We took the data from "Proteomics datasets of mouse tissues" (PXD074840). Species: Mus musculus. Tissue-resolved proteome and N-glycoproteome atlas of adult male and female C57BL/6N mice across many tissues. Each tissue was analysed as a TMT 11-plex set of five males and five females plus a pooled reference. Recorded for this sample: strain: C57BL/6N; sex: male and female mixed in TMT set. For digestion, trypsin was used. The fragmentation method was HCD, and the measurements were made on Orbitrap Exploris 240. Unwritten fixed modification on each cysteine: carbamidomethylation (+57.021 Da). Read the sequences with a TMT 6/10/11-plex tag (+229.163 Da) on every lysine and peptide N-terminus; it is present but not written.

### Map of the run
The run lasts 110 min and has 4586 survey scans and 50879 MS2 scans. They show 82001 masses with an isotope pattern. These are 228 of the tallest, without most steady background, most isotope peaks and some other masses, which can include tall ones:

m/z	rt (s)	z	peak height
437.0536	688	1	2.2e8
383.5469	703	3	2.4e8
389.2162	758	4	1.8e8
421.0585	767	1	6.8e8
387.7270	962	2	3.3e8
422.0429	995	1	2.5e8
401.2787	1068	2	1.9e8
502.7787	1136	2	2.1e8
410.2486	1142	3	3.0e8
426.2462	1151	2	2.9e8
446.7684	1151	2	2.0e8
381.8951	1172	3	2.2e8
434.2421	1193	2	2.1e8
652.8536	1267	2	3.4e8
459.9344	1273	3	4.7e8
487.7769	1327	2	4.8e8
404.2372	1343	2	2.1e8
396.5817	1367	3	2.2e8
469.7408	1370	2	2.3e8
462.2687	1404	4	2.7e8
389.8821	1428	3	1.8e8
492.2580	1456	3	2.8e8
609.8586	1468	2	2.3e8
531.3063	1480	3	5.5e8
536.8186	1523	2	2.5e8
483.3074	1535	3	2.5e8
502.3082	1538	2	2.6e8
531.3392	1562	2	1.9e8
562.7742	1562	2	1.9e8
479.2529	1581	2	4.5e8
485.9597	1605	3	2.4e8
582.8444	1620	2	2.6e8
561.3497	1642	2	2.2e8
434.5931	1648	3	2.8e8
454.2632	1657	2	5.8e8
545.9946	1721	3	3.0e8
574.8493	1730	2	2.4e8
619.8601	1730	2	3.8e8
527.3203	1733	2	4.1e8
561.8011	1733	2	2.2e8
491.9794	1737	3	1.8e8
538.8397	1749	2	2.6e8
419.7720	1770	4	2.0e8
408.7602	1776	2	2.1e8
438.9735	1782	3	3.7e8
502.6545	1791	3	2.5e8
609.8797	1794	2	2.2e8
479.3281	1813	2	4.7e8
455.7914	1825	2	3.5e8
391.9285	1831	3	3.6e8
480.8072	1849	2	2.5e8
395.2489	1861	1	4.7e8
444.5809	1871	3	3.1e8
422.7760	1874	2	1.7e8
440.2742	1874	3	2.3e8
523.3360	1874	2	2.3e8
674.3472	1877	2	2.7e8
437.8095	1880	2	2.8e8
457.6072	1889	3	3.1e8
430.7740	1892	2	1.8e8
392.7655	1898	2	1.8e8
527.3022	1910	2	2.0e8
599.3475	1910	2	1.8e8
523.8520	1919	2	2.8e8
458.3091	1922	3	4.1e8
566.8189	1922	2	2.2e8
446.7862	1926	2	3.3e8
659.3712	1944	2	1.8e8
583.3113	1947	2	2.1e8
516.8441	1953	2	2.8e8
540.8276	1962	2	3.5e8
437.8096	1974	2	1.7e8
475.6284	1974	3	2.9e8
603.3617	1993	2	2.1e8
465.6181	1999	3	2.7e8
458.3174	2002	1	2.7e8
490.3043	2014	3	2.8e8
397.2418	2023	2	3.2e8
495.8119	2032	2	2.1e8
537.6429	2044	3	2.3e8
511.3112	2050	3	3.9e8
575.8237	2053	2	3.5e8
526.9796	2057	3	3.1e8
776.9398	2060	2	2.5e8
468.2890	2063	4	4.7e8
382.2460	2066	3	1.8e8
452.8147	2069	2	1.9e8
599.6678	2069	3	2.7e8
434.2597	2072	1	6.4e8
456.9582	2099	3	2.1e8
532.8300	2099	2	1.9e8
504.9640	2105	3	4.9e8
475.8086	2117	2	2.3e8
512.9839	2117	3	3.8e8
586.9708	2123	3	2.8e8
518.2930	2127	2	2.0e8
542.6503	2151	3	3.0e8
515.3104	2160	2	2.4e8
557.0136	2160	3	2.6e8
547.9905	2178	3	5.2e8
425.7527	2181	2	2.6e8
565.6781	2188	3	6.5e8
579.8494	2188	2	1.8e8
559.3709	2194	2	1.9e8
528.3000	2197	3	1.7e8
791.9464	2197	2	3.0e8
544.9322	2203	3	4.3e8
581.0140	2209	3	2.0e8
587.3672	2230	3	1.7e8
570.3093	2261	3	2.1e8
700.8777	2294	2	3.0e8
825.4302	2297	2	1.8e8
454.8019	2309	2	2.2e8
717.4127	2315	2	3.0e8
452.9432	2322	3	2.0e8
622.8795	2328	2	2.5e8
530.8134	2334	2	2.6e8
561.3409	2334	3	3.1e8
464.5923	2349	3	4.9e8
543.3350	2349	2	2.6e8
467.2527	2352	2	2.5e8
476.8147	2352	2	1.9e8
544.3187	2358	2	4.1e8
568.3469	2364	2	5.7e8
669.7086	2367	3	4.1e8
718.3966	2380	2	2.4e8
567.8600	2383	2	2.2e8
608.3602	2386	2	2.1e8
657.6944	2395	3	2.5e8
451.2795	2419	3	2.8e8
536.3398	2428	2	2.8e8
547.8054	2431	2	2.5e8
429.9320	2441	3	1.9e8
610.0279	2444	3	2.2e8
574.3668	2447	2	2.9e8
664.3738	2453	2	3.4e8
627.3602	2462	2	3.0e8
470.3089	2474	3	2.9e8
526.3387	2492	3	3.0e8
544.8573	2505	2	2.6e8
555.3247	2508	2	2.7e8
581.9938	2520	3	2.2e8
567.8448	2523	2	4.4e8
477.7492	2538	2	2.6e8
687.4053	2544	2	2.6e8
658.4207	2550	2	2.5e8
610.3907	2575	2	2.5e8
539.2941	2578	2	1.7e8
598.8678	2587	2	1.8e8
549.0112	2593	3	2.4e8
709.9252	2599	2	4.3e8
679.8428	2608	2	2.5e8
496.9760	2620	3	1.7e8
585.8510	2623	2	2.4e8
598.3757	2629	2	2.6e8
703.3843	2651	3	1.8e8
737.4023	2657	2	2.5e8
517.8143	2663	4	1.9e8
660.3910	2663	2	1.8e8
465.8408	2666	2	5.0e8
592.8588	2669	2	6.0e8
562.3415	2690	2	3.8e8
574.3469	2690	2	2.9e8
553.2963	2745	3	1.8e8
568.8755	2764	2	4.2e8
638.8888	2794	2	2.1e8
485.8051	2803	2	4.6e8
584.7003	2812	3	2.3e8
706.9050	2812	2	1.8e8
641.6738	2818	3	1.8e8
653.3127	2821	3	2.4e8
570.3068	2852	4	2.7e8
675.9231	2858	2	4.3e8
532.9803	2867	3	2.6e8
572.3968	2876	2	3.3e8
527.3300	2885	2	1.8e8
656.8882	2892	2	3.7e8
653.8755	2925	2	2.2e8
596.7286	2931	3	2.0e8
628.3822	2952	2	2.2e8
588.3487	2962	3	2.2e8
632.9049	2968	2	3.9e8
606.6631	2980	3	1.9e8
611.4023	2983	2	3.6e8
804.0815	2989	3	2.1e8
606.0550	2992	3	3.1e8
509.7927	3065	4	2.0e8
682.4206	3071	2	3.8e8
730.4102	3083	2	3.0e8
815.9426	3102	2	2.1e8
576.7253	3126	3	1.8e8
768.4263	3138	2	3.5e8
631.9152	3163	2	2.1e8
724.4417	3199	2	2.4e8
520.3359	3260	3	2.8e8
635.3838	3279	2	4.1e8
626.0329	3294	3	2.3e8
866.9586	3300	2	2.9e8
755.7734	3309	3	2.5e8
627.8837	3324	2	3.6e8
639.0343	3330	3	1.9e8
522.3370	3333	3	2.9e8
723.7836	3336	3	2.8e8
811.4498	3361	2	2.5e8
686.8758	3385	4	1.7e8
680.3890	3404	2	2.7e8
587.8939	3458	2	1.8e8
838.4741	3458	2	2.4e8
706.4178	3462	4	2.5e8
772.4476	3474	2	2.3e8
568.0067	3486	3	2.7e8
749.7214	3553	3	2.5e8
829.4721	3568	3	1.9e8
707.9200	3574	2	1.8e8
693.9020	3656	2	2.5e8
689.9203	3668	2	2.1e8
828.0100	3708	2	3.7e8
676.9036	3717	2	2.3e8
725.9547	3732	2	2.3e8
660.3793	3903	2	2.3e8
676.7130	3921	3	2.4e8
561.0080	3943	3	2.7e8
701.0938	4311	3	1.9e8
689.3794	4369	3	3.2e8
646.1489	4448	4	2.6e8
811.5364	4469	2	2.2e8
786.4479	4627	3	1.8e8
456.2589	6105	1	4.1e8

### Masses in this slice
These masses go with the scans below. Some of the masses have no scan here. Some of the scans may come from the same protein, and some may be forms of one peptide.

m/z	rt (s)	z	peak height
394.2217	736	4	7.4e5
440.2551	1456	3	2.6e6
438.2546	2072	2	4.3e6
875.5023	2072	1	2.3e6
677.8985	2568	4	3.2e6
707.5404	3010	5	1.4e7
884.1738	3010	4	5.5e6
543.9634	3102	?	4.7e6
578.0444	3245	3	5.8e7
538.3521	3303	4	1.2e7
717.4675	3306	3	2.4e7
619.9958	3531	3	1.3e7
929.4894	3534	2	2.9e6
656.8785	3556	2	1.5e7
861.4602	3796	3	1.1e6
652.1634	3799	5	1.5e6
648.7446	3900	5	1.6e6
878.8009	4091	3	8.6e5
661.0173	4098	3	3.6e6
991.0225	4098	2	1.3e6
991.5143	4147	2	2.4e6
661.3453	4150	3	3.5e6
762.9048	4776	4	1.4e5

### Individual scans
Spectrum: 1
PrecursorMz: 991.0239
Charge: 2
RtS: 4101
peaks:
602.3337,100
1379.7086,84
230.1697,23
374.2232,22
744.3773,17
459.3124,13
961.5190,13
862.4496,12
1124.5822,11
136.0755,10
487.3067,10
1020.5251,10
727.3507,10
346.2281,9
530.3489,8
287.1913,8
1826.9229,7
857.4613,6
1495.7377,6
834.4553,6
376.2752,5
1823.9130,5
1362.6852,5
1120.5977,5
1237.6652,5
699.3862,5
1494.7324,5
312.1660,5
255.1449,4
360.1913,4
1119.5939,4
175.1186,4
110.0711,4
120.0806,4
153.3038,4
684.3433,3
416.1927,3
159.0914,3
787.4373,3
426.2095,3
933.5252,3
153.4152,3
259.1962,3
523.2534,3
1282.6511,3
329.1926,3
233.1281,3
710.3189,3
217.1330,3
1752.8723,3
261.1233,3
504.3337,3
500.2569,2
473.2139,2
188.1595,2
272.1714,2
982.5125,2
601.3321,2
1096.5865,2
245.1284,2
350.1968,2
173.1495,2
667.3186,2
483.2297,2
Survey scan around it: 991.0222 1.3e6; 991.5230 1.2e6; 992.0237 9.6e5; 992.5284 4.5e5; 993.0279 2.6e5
Plausible peptides:
1) GSIDPYVYLPFGNGPR, 99%
Protein: Cytochrome P450 3A11 (Cyp3a11, Q64459) (or a close relative)
Peak assignments: imm F = 120.08, imm Y = 136.08, y1 = 175.12, int. PF-CO = 217.13, tag ion = 230.17, int. PY-CO = 233.13, int. PF = 245.13, y2-NH3 = 255.14, a1 = 259.20, int. PY = 261.12, y2 = 272.17, b1 = 287.19, y3-NH3 = 312.17, y3 = 329.19, a2 = 346.23, int. PYV = 360.19, b2 = 374.22, int. PFGN = 416.19, y4-NH3 = 426.21, a3 = 459.31, int. PFGNG = 473.21, y5-NH3 = 483.23, b3 = 487.31, y5 = 500.26, int. PYVY = 523.25, b4 = 602.33, b5 = 699.39, y7-NH3 = 727.35, y7 = 744.38, a6 = 834.46, y8 = 857.46, b6 = 862.45, a7 = 933.53, b7 = 961.52, parent-NH3²⁺ = 982.51, y9 = 1020.53, a8 = 1096.59, y10 = 1119.59, y10 iso1 = 1120.60, b8 = 1124.58, b9 = 1237.67, y11 = 1282.65, y12-NH3 = 1362.69, y12 = 1379.71, y13 = 1494.73, y13 iso1 = 1495.74

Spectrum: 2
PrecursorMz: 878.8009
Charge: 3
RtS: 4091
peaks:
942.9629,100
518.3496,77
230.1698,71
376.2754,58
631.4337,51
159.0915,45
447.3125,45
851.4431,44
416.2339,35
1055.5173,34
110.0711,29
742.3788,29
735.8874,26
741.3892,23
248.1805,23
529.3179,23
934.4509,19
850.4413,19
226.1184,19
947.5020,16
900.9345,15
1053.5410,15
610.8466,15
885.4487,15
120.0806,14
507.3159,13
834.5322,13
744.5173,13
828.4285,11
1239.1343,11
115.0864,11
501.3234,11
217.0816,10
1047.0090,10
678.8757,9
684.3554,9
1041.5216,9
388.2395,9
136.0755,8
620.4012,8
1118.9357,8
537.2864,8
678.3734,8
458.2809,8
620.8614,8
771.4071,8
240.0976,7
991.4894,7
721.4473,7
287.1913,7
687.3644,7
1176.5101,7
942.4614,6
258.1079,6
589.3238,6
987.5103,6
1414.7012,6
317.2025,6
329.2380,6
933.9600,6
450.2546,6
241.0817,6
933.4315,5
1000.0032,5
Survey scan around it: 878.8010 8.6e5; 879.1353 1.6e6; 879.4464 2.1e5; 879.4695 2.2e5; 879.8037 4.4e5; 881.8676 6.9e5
Plausible peptides:
1) GEIPDMNSILDRDDLTIMK, 99%
Protein: Glycogen [starch] synthase, liver (Gys2, Q8VCB3)
Peak assignments: tag ion = 230.17, b1 = 287.19, y1 = 376.28, a2 = 388.24, b2 = 416.23, a3 = 501.32, y2 = 507.32, b3 = 529.32, y8²⁺ = 610.85, y3 = 620.40, y4 = 721.45, y5 = 834.53, b14²⁺ = 900.93, y14²⁺ = 947.50, y16²⁺ = 1053.54, b11 = 1414.70

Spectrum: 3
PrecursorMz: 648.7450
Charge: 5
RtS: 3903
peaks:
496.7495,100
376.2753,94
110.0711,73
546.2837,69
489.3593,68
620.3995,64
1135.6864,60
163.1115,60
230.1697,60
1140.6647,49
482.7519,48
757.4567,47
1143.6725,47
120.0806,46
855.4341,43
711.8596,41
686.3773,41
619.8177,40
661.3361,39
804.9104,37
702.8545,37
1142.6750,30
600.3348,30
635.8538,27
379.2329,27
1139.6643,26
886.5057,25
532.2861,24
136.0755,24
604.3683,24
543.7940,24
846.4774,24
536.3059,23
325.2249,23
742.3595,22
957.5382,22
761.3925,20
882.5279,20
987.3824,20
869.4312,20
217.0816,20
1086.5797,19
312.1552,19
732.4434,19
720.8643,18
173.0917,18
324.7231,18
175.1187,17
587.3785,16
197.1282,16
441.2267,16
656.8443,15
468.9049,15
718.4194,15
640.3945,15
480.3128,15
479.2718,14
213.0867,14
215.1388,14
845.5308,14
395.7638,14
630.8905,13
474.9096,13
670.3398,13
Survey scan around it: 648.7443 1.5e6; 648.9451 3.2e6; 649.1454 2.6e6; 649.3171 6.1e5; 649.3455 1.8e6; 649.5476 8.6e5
Plausible peptides:
1) ASVHCAHVFTTVSEITAIEAEHMLK, 99%
Protein: Glycogen [starch] synthase, liver (Gys2, Q8VCB3)
Peak assignments: imm H = 110.07, imm F = 120.08, int. TA = 173.09, int. IT-H2O = 197.13, int. IT = 215.14, int. SE = 217.08, tag ion = 230.17, y1 = 376.28, y4²⁺ = 379.23, y6²⁺ = 479.27, y2 = 489.36, b7²⁺ = 496.75, y7²⁺ = 543.79, b8²⁺ = 546.28, y8²⁺ = 600.33, b9²⁺ = 619.82, y3 = 620.40, y9²⁺ = 635.85, b10-H2O²⁺ = 661.34, b10²⁺ = 670.34, y10²⁺ = 686.38, b11-H2O²⁺ = 711.86, b11²⁺ = 720.86, y4 = 757.46, b12-H2O²⁺ = 761.39, b13-H2O²⁺ = 804.91, b6 = 855.43, b14-H2O²⁺ = 869.43, y5 = 886.51, y6 = 957.54, y7 = 1086.58
Likely also present: LLMMAGIDDCYTSAR/3 at m/z 649.32, with y1 = 175.12, b3 = 587.38, b4 = 718.42, b6 = 846.48, y8 = 987.38

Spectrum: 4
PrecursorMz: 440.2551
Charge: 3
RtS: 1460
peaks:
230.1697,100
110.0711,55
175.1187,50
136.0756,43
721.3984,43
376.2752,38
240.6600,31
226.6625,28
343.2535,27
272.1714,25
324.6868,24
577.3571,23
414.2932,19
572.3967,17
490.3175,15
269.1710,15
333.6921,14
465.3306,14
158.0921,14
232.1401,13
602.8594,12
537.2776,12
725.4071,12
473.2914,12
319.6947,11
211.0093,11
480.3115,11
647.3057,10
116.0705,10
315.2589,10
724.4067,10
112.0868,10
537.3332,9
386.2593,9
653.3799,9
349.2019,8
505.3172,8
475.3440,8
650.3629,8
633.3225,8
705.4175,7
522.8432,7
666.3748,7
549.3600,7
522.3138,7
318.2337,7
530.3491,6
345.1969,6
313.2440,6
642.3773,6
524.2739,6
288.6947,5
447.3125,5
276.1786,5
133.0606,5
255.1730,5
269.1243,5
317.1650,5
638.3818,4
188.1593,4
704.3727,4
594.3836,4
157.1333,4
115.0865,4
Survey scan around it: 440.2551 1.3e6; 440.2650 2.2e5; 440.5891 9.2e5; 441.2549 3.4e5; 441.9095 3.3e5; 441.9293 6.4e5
Plausible peptides:
1) LHGEYKN, 99%
Protein: Glycogen [starch] synthase, liver (Gys2, Q8VCB3)
Peak assignments: imm H = 110.07, y1 = 133.06, imm Y = 136.08, tag ion = 230.17, b2²⁺ = 240.66, b3²⁺ = 269.17, a1 = 315.26, b4-H2O²⁺ = 324.69, b4²⁺ = 333.69, b1 = 343.25, y2-NH3 = 473.29, b2 = 480.31, y2 = 490.32, b3 = 537.33, a4 = 638.38, y3 = 653.38, b4 = 666.37

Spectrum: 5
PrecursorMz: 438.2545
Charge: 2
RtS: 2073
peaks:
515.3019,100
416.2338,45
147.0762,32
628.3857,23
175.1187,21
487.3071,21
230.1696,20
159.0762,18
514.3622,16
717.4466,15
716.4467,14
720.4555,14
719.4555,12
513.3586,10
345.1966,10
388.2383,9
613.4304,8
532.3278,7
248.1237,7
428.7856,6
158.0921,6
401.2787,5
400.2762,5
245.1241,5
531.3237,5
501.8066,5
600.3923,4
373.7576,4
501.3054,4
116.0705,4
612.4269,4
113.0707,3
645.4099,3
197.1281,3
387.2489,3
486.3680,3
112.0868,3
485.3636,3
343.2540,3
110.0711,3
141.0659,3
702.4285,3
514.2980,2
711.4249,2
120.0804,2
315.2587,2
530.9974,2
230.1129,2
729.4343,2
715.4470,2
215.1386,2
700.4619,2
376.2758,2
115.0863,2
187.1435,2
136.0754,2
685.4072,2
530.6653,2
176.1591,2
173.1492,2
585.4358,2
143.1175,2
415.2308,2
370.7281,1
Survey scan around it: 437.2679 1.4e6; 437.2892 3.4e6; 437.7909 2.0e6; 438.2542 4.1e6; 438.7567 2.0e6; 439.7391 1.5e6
Plausible peptides:
1) DAVITGA, 90%
Protein: Cytochrome P450 3A11 (Cyp3a11, Q64459) (or a close relative)
Peak assignments: int. TG-H2O = 141.07, y2 = 147.08, int. TG = 159.08, int. IT-CO = 187.14, int. IT-H2O = 197.13, int. IT = 215.14, y3-H2O = 230.11, tag ion = 230.17, y3 = 248.12, b1 = 345.20, a2 = 388.24, b2 = 416.23, a3 = 487.31, b3 = 515.30, a4 = 600.39, b4 = 628.39, b5-H2O = 711.42, b5 = 729.43

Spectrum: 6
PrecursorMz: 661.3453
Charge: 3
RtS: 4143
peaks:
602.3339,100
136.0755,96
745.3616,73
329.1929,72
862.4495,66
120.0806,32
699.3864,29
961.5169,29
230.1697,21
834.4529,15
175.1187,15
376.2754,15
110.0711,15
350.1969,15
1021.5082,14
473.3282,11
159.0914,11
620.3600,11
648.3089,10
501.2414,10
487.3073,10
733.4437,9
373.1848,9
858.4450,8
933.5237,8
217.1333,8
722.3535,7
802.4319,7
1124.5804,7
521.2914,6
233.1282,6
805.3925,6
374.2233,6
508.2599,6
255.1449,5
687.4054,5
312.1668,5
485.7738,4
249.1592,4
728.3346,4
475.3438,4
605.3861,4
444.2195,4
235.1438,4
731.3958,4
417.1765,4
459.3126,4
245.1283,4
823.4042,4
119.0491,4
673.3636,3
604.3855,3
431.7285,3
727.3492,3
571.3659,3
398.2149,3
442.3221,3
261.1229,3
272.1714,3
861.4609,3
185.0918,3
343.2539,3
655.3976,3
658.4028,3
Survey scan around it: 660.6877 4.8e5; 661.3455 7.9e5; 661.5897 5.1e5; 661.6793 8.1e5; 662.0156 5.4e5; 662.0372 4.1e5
Relative to scan 1, the neutral mass is about 0.98 Da heavier. Shared peaks include scan 1's b4, b5, b6, b7, b8, y1, y2 and y3. Moved by the same mass: scan 1's y5 to 501.24, y7 to 745.36, y8 to 858.45, y9 to 1021.51.
Plausible peptides:
1) GSIDPYVYLPFGN(deam)GPR, 99%
Protein: Cytochrome P450 3A11 (Cyp3a11, Q64459) (or a close relative)
Peak assignments: imm F = 120.08, imm Y = 136.08, y1 = 175.12, int. PF-CO = 217.13, tag ion = 230.17, int. PY-CO = 233.13, int. PF = 245.13, y2-NH3 = 255.14, int. PY = 261.12, y2 = 272.17, y3-NH3 = 312.17, y3 = 329.19, y7²⁺ = 373.18, b2 = 374.22, int. PFGN(deam) = 417.18, y4 = 444.22, a3 = 459.31, b3 = 487.31, y5 = 501.24, b4 = 602.33, y6 = 648.31, b5 = 699.39, y7-NH3 = 728.33, y7 = 745.36, a6 = 834.45, y8 = 858.45, b6 = 862.45, a7 = 933.52, b7 = 961.52, y9 = 1021.51, b8 = 1124.58

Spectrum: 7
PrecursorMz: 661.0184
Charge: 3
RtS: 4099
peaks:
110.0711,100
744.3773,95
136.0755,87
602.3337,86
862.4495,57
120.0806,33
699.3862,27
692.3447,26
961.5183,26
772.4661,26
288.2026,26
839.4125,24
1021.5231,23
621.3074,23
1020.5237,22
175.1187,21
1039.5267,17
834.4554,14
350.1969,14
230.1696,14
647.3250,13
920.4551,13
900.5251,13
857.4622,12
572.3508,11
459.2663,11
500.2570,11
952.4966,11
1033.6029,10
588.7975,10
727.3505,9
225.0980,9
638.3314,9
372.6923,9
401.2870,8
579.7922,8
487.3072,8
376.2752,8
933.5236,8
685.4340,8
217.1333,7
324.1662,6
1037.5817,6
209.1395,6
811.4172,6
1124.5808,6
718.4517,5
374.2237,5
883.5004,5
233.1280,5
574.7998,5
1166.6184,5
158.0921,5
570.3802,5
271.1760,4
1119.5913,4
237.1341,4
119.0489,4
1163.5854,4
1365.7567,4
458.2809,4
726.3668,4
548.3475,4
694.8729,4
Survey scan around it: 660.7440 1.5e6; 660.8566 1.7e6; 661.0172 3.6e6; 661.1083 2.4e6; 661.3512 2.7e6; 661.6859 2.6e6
The same neutral mass as scan 1, in a different charge state and at about the same time. Shared peaks include scan 1's b7, b8, y1, y5, y7, y8, y9 and y10.
Plausible peptides:
1) GSIDPYVYLPFGNGPR, 99%
Protein: Cytochrome P450 3A11 (Cyp3a11, Q64459) (or a close relative)
Peak assignments: imm F = 120.08, imm Y = 136.08, y1-NH3 = 158.09, y1 = 175.12, tag ion = 230.17, y6²⁺ = 324.17, y7²⁺ = 372.69, b2 = 374.22, b3 = 487.31, y5 = 500.26, b4 = 602.33, y6 = 647.33, b5 = 699.39, y7-NH3 = 727.35, y7 = 744.38, a6 = 834.46, y15-NH3²⁺ = 839.41, y8 = 857.46, b6 = 862.45, a7 = 933.52, b7 = 961.52, y9 = 1020.52, y9 iso1 = 1021.52, y10 = 1119.59, b8 = 1124.58

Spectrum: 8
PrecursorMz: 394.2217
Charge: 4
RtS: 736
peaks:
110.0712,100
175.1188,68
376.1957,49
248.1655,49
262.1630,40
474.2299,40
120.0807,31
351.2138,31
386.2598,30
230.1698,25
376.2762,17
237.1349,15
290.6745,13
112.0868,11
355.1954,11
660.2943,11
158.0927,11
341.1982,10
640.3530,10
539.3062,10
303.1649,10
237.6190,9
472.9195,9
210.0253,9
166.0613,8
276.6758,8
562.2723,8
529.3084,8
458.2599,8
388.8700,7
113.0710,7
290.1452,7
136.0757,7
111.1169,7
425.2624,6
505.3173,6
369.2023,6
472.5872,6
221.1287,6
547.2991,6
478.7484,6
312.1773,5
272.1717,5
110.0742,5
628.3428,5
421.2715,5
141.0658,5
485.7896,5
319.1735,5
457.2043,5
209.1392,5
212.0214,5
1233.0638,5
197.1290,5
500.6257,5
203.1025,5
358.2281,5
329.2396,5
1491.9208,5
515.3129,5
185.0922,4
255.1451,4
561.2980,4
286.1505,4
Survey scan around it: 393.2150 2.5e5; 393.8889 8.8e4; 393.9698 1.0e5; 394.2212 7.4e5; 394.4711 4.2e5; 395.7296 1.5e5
Plausible peptides: unidentified

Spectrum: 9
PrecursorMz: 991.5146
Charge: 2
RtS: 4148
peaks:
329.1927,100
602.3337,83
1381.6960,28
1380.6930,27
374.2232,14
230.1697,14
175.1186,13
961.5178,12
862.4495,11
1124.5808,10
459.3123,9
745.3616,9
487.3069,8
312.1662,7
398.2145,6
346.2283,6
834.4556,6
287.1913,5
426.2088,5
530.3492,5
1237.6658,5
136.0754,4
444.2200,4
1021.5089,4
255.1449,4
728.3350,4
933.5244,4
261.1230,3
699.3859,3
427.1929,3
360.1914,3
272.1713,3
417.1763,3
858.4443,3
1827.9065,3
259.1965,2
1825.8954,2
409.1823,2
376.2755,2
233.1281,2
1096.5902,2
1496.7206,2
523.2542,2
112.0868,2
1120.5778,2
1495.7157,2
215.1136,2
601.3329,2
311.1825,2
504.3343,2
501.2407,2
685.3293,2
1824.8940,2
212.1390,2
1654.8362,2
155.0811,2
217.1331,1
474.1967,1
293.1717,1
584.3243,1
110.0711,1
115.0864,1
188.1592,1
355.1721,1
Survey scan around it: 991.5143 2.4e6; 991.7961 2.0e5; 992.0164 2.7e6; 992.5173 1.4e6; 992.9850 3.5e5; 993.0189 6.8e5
Same neutral mass as scan 6, in a different charge state and at about the same time. Recurring here: that scan's y1, y2, y3, y4, y5, y7, y8 and y9.
Plausible peptides:
1) GSIDPYVYLPFGN(deam)GPR, 99%
Protein: Cytochrome P450 3A11 (Cyp3a11, Q64459) (or a close relative)
Peak assignments: imm R-NH3 = 112.09, imm Y = 136.08, int. GP = 155.08, y1 = 175.12, tag ion = 230.17, int. PY-CO = 233.13, y2-NH3 = 255.14, a1 = 259.20, int. PY = 261.12, y2 = 272.17, b1 = 287.19, y3-H2O = 311.18, y3-NH3 = 312.17, y3 = 329.19, a2 = 346.23, int. PYV = 360.19, b2 = 374.22, int. PFGN(deam) = 417.18, y4-H2O = 426.21, y4-NH3 = 427.19, y4 = 444.22, a3 = 459.31, int. PFGN(deam)G = 474.20, b3 = 487.31, y5 = 501.24, int. PYVY = 523.25, b4-H2O = 584.32, b4 = 602.33, b5 = 699.39, y7-NH3 = 728.34, y7 = 745.36, a6 = 834.46, y8 = 858.44, b6 = 862.45, a7 = 933.52, b7 = 961.52, y9 = 1021.51, a8 = 1096.59, y10 = 1120.58, b8 = 1124.58, b9 = 1237.67, y12 = 1380.69, y12 iso1 = 1381.70, y13 = 1495.72, y13 iso1 = 1496.72

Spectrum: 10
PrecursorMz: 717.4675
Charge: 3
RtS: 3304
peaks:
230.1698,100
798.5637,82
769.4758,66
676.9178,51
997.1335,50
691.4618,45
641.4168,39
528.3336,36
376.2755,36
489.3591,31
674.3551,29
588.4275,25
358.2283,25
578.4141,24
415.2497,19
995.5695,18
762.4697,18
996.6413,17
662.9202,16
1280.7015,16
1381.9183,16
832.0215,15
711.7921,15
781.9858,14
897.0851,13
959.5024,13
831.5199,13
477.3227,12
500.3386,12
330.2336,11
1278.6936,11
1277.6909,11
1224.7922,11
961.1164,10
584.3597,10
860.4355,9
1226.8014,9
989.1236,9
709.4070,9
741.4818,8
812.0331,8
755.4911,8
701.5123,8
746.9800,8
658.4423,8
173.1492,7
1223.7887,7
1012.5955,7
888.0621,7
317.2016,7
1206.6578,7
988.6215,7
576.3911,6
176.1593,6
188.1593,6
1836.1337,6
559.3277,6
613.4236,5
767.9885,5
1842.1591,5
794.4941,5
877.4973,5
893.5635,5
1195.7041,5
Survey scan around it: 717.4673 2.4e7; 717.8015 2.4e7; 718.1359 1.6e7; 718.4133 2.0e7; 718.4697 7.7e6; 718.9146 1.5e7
Plausible peptides:
1) QGLLQPEKPIVLK, 50%
2) QGILQPEKPIVLK, 50%
Protein: Cytochrome P450 3A11 (Cyp3a11, Q64459) (or a close relative)
Peak assignments (best match): tag ion = 230.17, a1 = 330.23, b1 = 358.23, y1 = 376.28, b2 = 415.25, y2 = 489.36, a3 = 500.34, b3 = 528.33, y6²⁺ = 578.41, int. PEK = 584.36, y3 = 588.43, a4 = 613.42, b4 = 641.42, b8²⁺ = 676.92, y8²⁺ = 691.46, y4 = 701.51, parent-NH3³⁺ = 711.79, a5 = 741.48, y9-NH3²⁺ = 746.98, y9²⁺ = 755.49, b5 = 769.48, b10²⁺ = 781.99, int. PEKPI = 794.49, y5 = 798.56, y10²⁺ = 812.03, b11²⁺ = 831.52, b11²⁺ iso1 = 832.02, b12²⁺ = 888.06, int. PEKPIV = 893.56, y12²⁺ = 897.09, b7 = 995.57, y8 = 1381.92
Likely also present: SLEDWVTK/2 at m/z 718.41, with y2 = 477.32, b3 = 559.33, y3 = 576.39, b4 = 674.36, y4 = 762.47, b5 = 860.44, y5 = 877.50, b6 = 959.50

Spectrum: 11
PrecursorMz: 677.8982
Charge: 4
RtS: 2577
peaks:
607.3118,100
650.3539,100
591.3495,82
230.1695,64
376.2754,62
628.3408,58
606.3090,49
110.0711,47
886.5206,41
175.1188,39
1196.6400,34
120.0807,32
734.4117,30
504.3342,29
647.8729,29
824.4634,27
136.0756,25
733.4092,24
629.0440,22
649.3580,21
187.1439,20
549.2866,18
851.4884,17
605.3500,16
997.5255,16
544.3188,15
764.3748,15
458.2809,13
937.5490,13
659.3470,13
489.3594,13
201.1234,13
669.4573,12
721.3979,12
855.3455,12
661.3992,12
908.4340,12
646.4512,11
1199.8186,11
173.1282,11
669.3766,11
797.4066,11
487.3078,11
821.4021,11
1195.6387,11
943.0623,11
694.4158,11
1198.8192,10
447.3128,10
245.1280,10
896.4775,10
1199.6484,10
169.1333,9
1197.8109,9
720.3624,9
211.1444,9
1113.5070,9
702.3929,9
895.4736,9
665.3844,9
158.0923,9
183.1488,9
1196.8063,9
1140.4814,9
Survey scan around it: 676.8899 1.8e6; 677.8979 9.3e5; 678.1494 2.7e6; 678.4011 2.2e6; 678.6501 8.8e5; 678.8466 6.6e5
Plausible peptides:
1) ASKPMKPAASDLPVPAEGVR, 90%
Protein: Caldesmon 1 (Cald1, E9QA15)
Peak assignments: y1-NH3 = 158.09, y1 = 175.12, tag ion = 230.17, b11³⁺ = 591.35, y6 = 628.34, b12³⁺ = 629.04, b13³⁺ = 661.40, b14³⁺ = 694.42, y8 = 824.46, b11²⁺ = 886.52, y9 = 937.55, b12²⁺ = 943.06

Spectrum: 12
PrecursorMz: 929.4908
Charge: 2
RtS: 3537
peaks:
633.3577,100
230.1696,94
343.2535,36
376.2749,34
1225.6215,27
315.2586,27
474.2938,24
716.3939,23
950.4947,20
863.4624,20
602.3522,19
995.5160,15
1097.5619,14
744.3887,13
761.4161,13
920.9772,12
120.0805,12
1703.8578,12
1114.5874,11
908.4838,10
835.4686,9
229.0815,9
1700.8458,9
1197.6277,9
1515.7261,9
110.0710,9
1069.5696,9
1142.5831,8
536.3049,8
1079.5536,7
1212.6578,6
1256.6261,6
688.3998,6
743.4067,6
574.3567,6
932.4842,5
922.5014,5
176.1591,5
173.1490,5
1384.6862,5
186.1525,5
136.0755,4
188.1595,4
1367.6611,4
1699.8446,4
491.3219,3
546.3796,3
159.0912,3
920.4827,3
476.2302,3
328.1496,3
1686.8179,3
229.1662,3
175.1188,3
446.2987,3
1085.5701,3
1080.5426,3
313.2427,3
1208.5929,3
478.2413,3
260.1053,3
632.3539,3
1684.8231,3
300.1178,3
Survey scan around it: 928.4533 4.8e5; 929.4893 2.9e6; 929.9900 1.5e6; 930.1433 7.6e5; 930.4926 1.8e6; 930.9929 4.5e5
Plausible peptides:
1) IMQNFSFQPCK, 99%
Protein: Cytochrome P450 3A11 (Cyp3a11, Q64459)
Peak assignments: imm F = 120.08, tag ion = 230.17, int. MQ = 260.11, a1 = 315.26, b1 = 343.25, y1 = 376.27, a2 = 446.30, b2 = 474.29, y2 = 536.30, a3 = 574.36, b3 = 602.35, y3 = 633.36, a4 = 688.40, b4 = 716.39, y4-H2O = 743.41, y4-NH3 = 744.39, y4 = 761.42, a5 = 835.47, b5 = 863.46, y5 = 908.48, parent-H2O²⁺ = 920.48, parent-NH3²⁺ = 920.98, a6 = 922.50, b6-H2O = 932.48, b6 = 950.49, y6 = 995.52, a7 = 1069.57, b7-H2O = 1079.55, b7-NH3 = 1080.54, b7 = 1097.56, y7 = 1142.58, a8 = 1197.63, b8-NH3 = 1208.59, b8 = 1225.62, y8 = 1256.63, y9-NH3 = 1367.66, y9 = 1384.69, y10 = 1515.73

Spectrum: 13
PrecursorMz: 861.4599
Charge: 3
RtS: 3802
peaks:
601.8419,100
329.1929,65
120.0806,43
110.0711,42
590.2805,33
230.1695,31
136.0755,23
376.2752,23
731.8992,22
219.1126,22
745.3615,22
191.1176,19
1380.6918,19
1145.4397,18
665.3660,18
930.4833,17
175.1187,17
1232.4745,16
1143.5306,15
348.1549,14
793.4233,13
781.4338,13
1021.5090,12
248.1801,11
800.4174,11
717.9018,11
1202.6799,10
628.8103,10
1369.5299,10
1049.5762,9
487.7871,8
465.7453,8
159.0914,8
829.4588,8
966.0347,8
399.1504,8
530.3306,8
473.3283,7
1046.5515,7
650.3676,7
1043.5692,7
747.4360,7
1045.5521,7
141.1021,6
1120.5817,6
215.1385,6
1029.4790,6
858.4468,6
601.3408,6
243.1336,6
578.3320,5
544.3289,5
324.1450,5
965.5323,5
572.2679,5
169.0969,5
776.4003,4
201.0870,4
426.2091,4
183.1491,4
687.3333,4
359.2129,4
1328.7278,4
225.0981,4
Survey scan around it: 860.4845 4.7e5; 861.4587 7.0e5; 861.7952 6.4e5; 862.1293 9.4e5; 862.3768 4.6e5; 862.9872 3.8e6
Compared with scan 9, the neutral mass is about 600.34 Da heavier. Recurring here: scan 9's y1, y3, y7, y8, y9, y10 and y12. Shifted by that mass: that scan's b4 to 1202.68 (b7 here).
Plausible peptides:
1) ENKGSIDPYVYLPFGN(deam)GPR, 95%
Protein: Cytochrome P450 3A11 (Cyp3a11, Q64459) (or a close relative)
Peak assignments: imm F = 120.08, imm Y = 136.08, y1 = 175.12, tag ion = 230.17, y3 = 329.19, b1 = 359.21, y4-H2O = 426.21, b5²⁺ = 487.79, b6²⁺ = 544.33, b7²⁺ = 601.84, b8²⁺ = 650.37, b9²⁺ = 731.90, y7 = 745.36, b10²⁺ = 781.43, y8 = 858.45, y9 = 1021.51, y17-H2O²⁺ = 1046.55, y10 = 1120.58, b7 = 1202.68, y12 = 1380.69

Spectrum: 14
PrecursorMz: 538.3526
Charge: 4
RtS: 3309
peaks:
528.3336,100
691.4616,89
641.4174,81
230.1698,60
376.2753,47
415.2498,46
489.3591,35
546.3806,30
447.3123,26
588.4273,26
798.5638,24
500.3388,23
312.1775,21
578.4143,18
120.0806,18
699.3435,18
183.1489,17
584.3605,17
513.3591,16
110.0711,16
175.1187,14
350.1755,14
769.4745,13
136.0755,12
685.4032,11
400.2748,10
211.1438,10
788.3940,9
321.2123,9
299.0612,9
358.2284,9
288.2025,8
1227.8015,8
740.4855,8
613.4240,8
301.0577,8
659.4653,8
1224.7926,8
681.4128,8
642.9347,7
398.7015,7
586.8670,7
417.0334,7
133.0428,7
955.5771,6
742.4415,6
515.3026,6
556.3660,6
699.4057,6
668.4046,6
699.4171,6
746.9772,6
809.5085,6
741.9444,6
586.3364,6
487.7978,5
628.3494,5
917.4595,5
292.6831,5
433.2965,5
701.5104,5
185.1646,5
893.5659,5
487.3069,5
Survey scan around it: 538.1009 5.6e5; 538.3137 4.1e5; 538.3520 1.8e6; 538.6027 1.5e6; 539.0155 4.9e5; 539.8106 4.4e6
Plausible peptides:
1) QGLLQPEKPIVLK, 50%
2) QGILQPEKPIVLK, 50%
Protein: Cytochrome P450 3A11 (Cyp3a11, Q64459) (or a close relative)
Peak assignments (best match): int. PI-CO = 183.15, int. PI = 211.14, tag ion = 230.17, b1 = 358.23, y1 = 376.28, b2 = 415.25, int. EK = 487.31, y2 = 489.36, a3 = 500.34, b3 = 528.33, y6²⁺ = 578.41, int. PEK = 584.36, y3 = 588.43, a4 = 613.42, b4 = 641.42, y7²⁺ = 642.93, b8-NH3²⁺ = 668.40, int. PEKP = 681.41, y8²⁺ = 691.46, y4 = 701.51, y9-NH3²⁺ = 746.98, b5 = 769.47, y5 = 798.56, int. PEKPIV = 893.57

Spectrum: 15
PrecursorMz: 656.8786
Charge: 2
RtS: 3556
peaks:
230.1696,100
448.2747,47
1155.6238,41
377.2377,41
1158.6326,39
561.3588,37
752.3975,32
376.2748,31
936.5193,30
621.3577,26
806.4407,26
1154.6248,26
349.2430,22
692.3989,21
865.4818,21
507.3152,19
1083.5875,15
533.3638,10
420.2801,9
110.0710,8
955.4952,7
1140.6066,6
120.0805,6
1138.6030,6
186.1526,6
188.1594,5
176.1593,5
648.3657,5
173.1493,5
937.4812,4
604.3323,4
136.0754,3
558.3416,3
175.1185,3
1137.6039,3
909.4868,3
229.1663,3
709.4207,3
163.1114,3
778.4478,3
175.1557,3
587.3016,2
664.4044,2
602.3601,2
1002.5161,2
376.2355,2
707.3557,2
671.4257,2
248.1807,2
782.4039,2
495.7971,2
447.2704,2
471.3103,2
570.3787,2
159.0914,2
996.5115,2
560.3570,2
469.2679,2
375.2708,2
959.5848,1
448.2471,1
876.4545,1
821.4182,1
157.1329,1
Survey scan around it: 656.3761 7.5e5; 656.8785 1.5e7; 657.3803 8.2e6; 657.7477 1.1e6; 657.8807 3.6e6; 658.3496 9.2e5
Plausible peptides:
1) FALMNMK, 99%
Protein: Cytochrome P450 3A11 (Cyp3a11, Q64459) (or a close relative)
Peak assignments: imm F = 120.08, tag ion = 230.17, a1 = 349.24, y1 = 376.27, b1 = 377.24, a2 = 420.28, b2 = 448.27, y2 = 507.32, a3 = 533.36, b3 = 561.36, y3-NH3 = 604.33, y3 = 621.36, parent-NH3²⁺ = 648.37, a4 = 664.40, b4 = 692.40, y4 = 752.40, a5 = 778.45, b5 = 806.44, y5 = 865.48, a6 = 909.49, y6 = 936.52, b6 = 937.48

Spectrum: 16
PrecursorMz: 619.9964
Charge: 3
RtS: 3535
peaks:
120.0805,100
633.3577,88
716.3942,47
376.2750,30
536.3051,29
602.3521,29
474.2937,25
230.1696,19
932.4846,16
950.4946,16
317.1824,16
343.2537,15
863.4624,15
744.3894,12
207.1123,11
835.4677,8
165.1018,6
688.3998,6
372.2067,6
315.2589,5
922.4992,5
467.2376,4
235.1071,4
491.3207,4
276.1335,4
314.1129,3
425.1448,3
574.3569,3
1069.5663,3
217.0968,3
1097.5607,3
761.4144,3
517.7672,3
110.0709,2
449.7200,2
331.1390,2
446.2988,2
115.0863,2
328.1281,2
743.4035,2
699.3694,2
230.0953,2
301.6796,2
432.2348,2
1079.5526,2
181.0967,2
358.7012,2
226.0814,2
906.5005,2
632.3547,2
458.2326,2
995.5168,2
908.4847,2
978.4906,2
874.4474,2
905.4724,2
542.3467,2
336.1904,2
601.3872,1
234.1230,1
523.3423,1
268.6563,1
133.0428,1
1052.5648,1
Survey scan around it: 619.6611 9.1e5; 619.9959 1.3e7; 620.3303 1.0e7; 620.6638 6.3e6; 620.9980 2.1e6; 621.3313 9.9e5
Same neutral mass as scan 12, at another charge and at about the same time. Recurring here: scan 12's b6, b7, y1, y2, y3, y4, y5 and y6.
Plausible peptides:
1) IMQNFSFQPCK, 99%
Protein: Cytochrome P450 3A11 (Cyp3a11, Q64459)
Peak assignments: imm F = 120.08, imm C(cam) = 133.04, int. FS-CO = 207.11, int. FS-H2O = 217.10, tag ion = 230.17, int. FS = 235.11, y2²⁺ = 268.66, int. FQ = 276.13, a1 = 315.26, y3²⁺ = 317.18, b1 = 343.25, y1 = 376.28, a2 = 446.30, b2 = 474.29, y2 = 536.31, a3 = 574.36, b3 = 602.35, y3 = 633.36, a4 = 688.40, b4-NH3 = 699.37, b4 = 716.39, y4-H2O = 743.40, y4-NH3 = 744.39, y4 = 761.41, a5 = 835.47, b5 = 863.46, y5 = 908.48, a6 = 922.50, b6-H2O = 932.48, b6 = 950.49, y6-NH3 = 978.49, y6 = 995.52, a7 = 1069.57, b7-H2O = 1079.55, b7 = 1097.56

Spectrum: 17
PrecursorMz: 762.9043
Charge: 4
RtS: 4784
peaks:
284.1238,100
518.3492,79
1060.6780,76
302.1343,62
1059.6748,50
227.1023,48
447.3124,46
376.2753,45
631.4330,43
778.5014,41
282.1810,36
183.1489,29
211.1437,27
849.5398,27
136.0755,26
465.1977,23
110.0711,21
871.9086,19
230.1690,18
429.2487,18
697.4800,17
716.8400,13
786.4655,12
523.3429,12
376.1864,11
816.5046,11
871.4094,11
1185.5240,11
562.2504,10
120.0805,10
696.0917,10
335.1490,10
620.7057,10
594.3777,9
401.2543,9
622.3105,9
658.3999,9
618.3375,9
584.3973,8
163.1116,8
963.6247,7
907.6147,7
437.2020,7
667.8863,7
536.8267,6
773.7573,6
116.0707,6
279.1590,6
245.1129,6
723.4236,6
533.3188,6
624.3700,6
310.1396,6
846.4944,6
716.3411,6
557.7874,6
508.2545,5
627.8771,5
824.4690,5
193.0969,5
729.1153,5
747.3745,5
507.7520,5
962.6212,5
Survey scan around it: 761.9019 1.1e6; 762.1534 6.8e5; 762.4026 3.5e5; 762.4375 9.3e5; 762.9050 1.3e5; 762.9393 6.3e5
Plausible peptides:
1) VILHPEFLSSTSPLLPMDYEEFVR, 60%
Protein: Glycogen [starch] synthase, liver (Gys2, Q8VCB3), if the peptide is right
Peak assignments: imm H = 110.07, imm F = 120.08, imm Y = 136.08, tag ion = 230.17, b7²⁺ = 533.32, b9-H2O²⁺ = 624.37, b10-H2O²⁺ = 667.89, y9 = 1185.52

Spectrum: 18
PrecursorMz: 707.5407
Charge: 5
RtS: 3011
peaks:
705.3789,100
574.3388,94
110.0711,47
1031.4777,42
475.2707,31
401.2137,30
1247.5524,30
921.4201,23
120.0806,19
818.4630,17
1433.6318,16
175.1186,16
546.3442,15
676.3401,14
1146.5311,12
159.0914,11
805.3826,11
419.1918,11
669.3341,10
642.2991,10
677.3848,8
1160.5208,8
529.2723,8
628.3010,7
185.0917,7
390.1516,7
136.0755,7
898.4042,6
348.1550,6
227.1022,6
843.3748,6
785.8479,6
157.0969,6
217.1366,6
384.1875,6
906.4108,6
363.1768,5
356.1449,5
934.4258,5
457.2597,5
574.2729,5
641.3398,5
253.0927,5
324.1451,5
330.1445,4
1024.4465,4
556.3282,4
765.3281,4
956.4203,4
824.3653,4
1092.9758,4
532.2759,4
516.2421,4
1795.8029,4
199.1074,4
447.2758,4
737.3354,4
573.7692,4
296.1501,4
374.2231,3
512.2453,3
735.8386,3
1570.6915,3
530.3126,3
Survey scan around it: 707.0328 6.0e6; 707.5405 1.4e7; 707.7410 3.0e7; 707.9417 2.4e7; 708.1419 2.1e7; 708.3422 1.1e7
Plausible peptides:
1) GSTVMIPSYALHHDPQHWSEPEEFQPER, 99%
Protein: Cytochrome P450 3A11 (Cyp3a11, Q64459)
Peak assignments: imm H = 110.07, imm F = 120.08, imm Y = 136.08, int. PS-CO = 157.10, imm W = 159.09, y1 = 175.12, int. PS = 185.09, int. EP-CO = 199.11, int. EP = 227.10, int. HD = 253.09, int. HW-CO = 296.15, int. HW = 324.15, int. PSY-H2O = 330.14, int. PSY = 348.16, int. EPE = 356.14, int. PQH = 363.18, b2 = 374.22, y3-NH3 = 384.19, int. HHD = 390.15, y3 = 401.21, int. STVM = 419.19, a3 = 447.28, b3-H2O = 457.26, b3 = 475.27, y4-NH3 = 512.25, y8²⁺ = 516.24, y4 = 529.27, int. PSYAL = 532.28, a4 = 546.34, b4-H2O = 556.33, b4 = 574.34, int. PSYALH = 669.33, y5 = 676.34, a5 = 677.38, b5 = 705.38, int. PQHWSE = 765.33, y12²⁺ = 785.85, y6 = 805.38, b6 = 818.46, y14²⁺ = 898.40, y7 = 934.43, y16²⁺ = 1024.45, y8 = 1031.48, y17²⁺ = 1092.98, y9 = 1160.52, y10 = 1247.55, y11 = 1433.63, y12 = 1570.69, y14 = 1795.80

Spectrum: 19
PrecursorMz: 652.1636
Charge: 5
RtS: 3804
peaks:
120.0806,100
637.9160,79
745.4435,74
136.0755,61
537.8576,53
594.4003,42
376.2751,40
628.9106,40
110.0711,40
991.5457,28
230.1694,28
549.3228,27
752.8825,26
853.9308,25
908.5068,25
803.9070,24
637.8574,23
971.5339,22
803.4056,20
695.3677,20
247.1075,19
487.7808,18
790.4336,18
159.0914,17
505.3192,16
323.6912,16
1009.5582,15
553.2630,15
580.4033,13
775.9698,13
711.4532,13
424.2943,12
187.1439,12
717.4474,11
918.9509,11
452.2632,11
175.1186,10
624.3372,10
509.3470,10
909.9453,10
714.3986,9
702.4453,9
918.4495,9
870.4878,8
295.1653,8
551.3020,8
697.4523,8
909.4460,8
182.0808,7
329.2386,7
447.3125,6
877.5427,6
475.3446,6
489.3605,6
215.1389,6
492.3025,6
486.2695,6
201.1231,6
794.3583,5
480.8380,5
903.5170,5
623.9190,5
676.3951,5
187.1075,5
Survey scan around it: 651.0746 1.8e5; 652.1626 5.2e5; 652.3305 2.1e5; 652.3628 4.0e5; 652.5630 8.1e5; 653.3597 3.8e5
Plausible peptides:
1) KLFIGGLSFETTDDSLREHFEK, 99%
Protein: Heterogeneous nuclear ribonucleoprotein A3 (Hnrnpa3, Q8BG05)
Peak assignments: imm H = 110.07, imm F = 120.08, int. LS = 201.12, tag ion = 230.17, y1 = 376.28, b3²⁺ = 424.29, b4²⁺ = 480.84, int. SLRE = 486.27, y2 = 505.32, b5²⁺ = 509.35, b6²⁺ = 537.86, b7²⁺ = 594.40, b8-H2O²⁺ = 628.91, y8²⁺ = 637.86, b8²⁺ = 637.92, y9²⁺ = 695.37, b9-H2O²⁺ = 702.45, b9²⁺ = 711.45, y10²⁺ = 752.88, b10²⁺ = 775.97, y11²⁺ = 803.41, y11²⁺ iso1 = 803.91, y12²⁺ = 853.93, y13-H2O²⁺ = 909.45, y13-NH3²⁺ = 909.95, y13²⁺ = 918.45, y13²⁺ iso1 = 918.95

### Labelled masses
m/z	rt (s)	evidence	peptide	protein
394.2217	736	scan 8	no label	-
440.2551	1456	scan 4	LHGEYKN	Gys2
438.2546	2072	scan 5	DAVITGA	Cyp3a11 (or a close relative)
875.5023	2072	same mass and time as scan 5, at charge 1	DAVITGA	Cyp3a11 (or a close relative)
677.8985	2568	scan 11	ASKPMKPAASDLPVPAEGVR	Cald1
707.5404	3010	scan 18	GSTVMIPSYALHHDPQHWSEPEEFQPER	Cyp3a11
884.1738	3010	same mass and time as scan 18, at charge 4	GSTVMIPSYALHHDPQHWSEPEEFQPER	Cyp3a11
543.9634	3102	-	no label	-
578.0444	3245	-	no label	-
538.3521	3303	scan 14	QGLLQPEKPIVLK (I or L uncertain)	Cyp3a11 (or a close relative)
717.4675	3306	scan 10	QGLLQPEKPIVLK (I or L uncertain)	Cyp3a11 (or a close relative)
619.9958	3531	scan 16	IMQNFSFQPCK	Cyp3a11
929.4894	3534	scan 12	IMQNFSFQPCK	Cyp3a11
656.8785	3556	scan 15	FALMNMK	Cyp3a11 (or a close relative)
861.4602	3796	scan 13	ENKGSIDPYVYLPFGN(deam)GPR	Cyp3a11 (or a close relative)
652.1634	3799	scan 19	KLFIGGLSFETTDDSLREHFEK	Hnrnpa3
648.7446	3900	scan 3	ASVHCAHVFTTVSEITAIEAEHMLK	Gys2
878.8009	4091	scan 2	GEIPDMNSILDRDDLTIMK	Gys2
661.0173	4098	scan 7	GSIDPYVYLPFGNGPR	Cyp3a11 (or a close relative)
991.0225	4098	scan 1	GSIDPYVYLPFGNGPR	Cyp3a11 (or a close relative)
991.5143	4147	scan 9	GSIDPYVYLPFGN(deam)GPR	Cyp3a11 (or a close relative)
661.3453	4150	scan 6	GSIDPYVYLPFGN(deam)GPR	Cyp3a11 (or a close relative)
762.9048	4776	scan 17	VILHPEFLSSTSPLLPMDYEEFVR (uncertain)	Gys2, if the peptide is right

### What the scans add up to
- Scans 1, 5, 6, 7, 9, 10, 12, 13, 14, 15, 16 and 18: 7 peptides of Cytochrome P450 3A11 (Cyp3a11, Q64459). These scans cover residues 392-419, 423-441, 448-454, 460-470, 481-493 and 498-504 of its 504 residues. 5 of the peptides could also come from a close relative.
- Scans 2, 3 and 4: 3 peptides of Glycogen [starch] synthase, liver (Gys2, Q8VCB3). These scans cover residues 247-271, 411-429 and 698-704 of its 704 residues. Scan 17 may belong here too.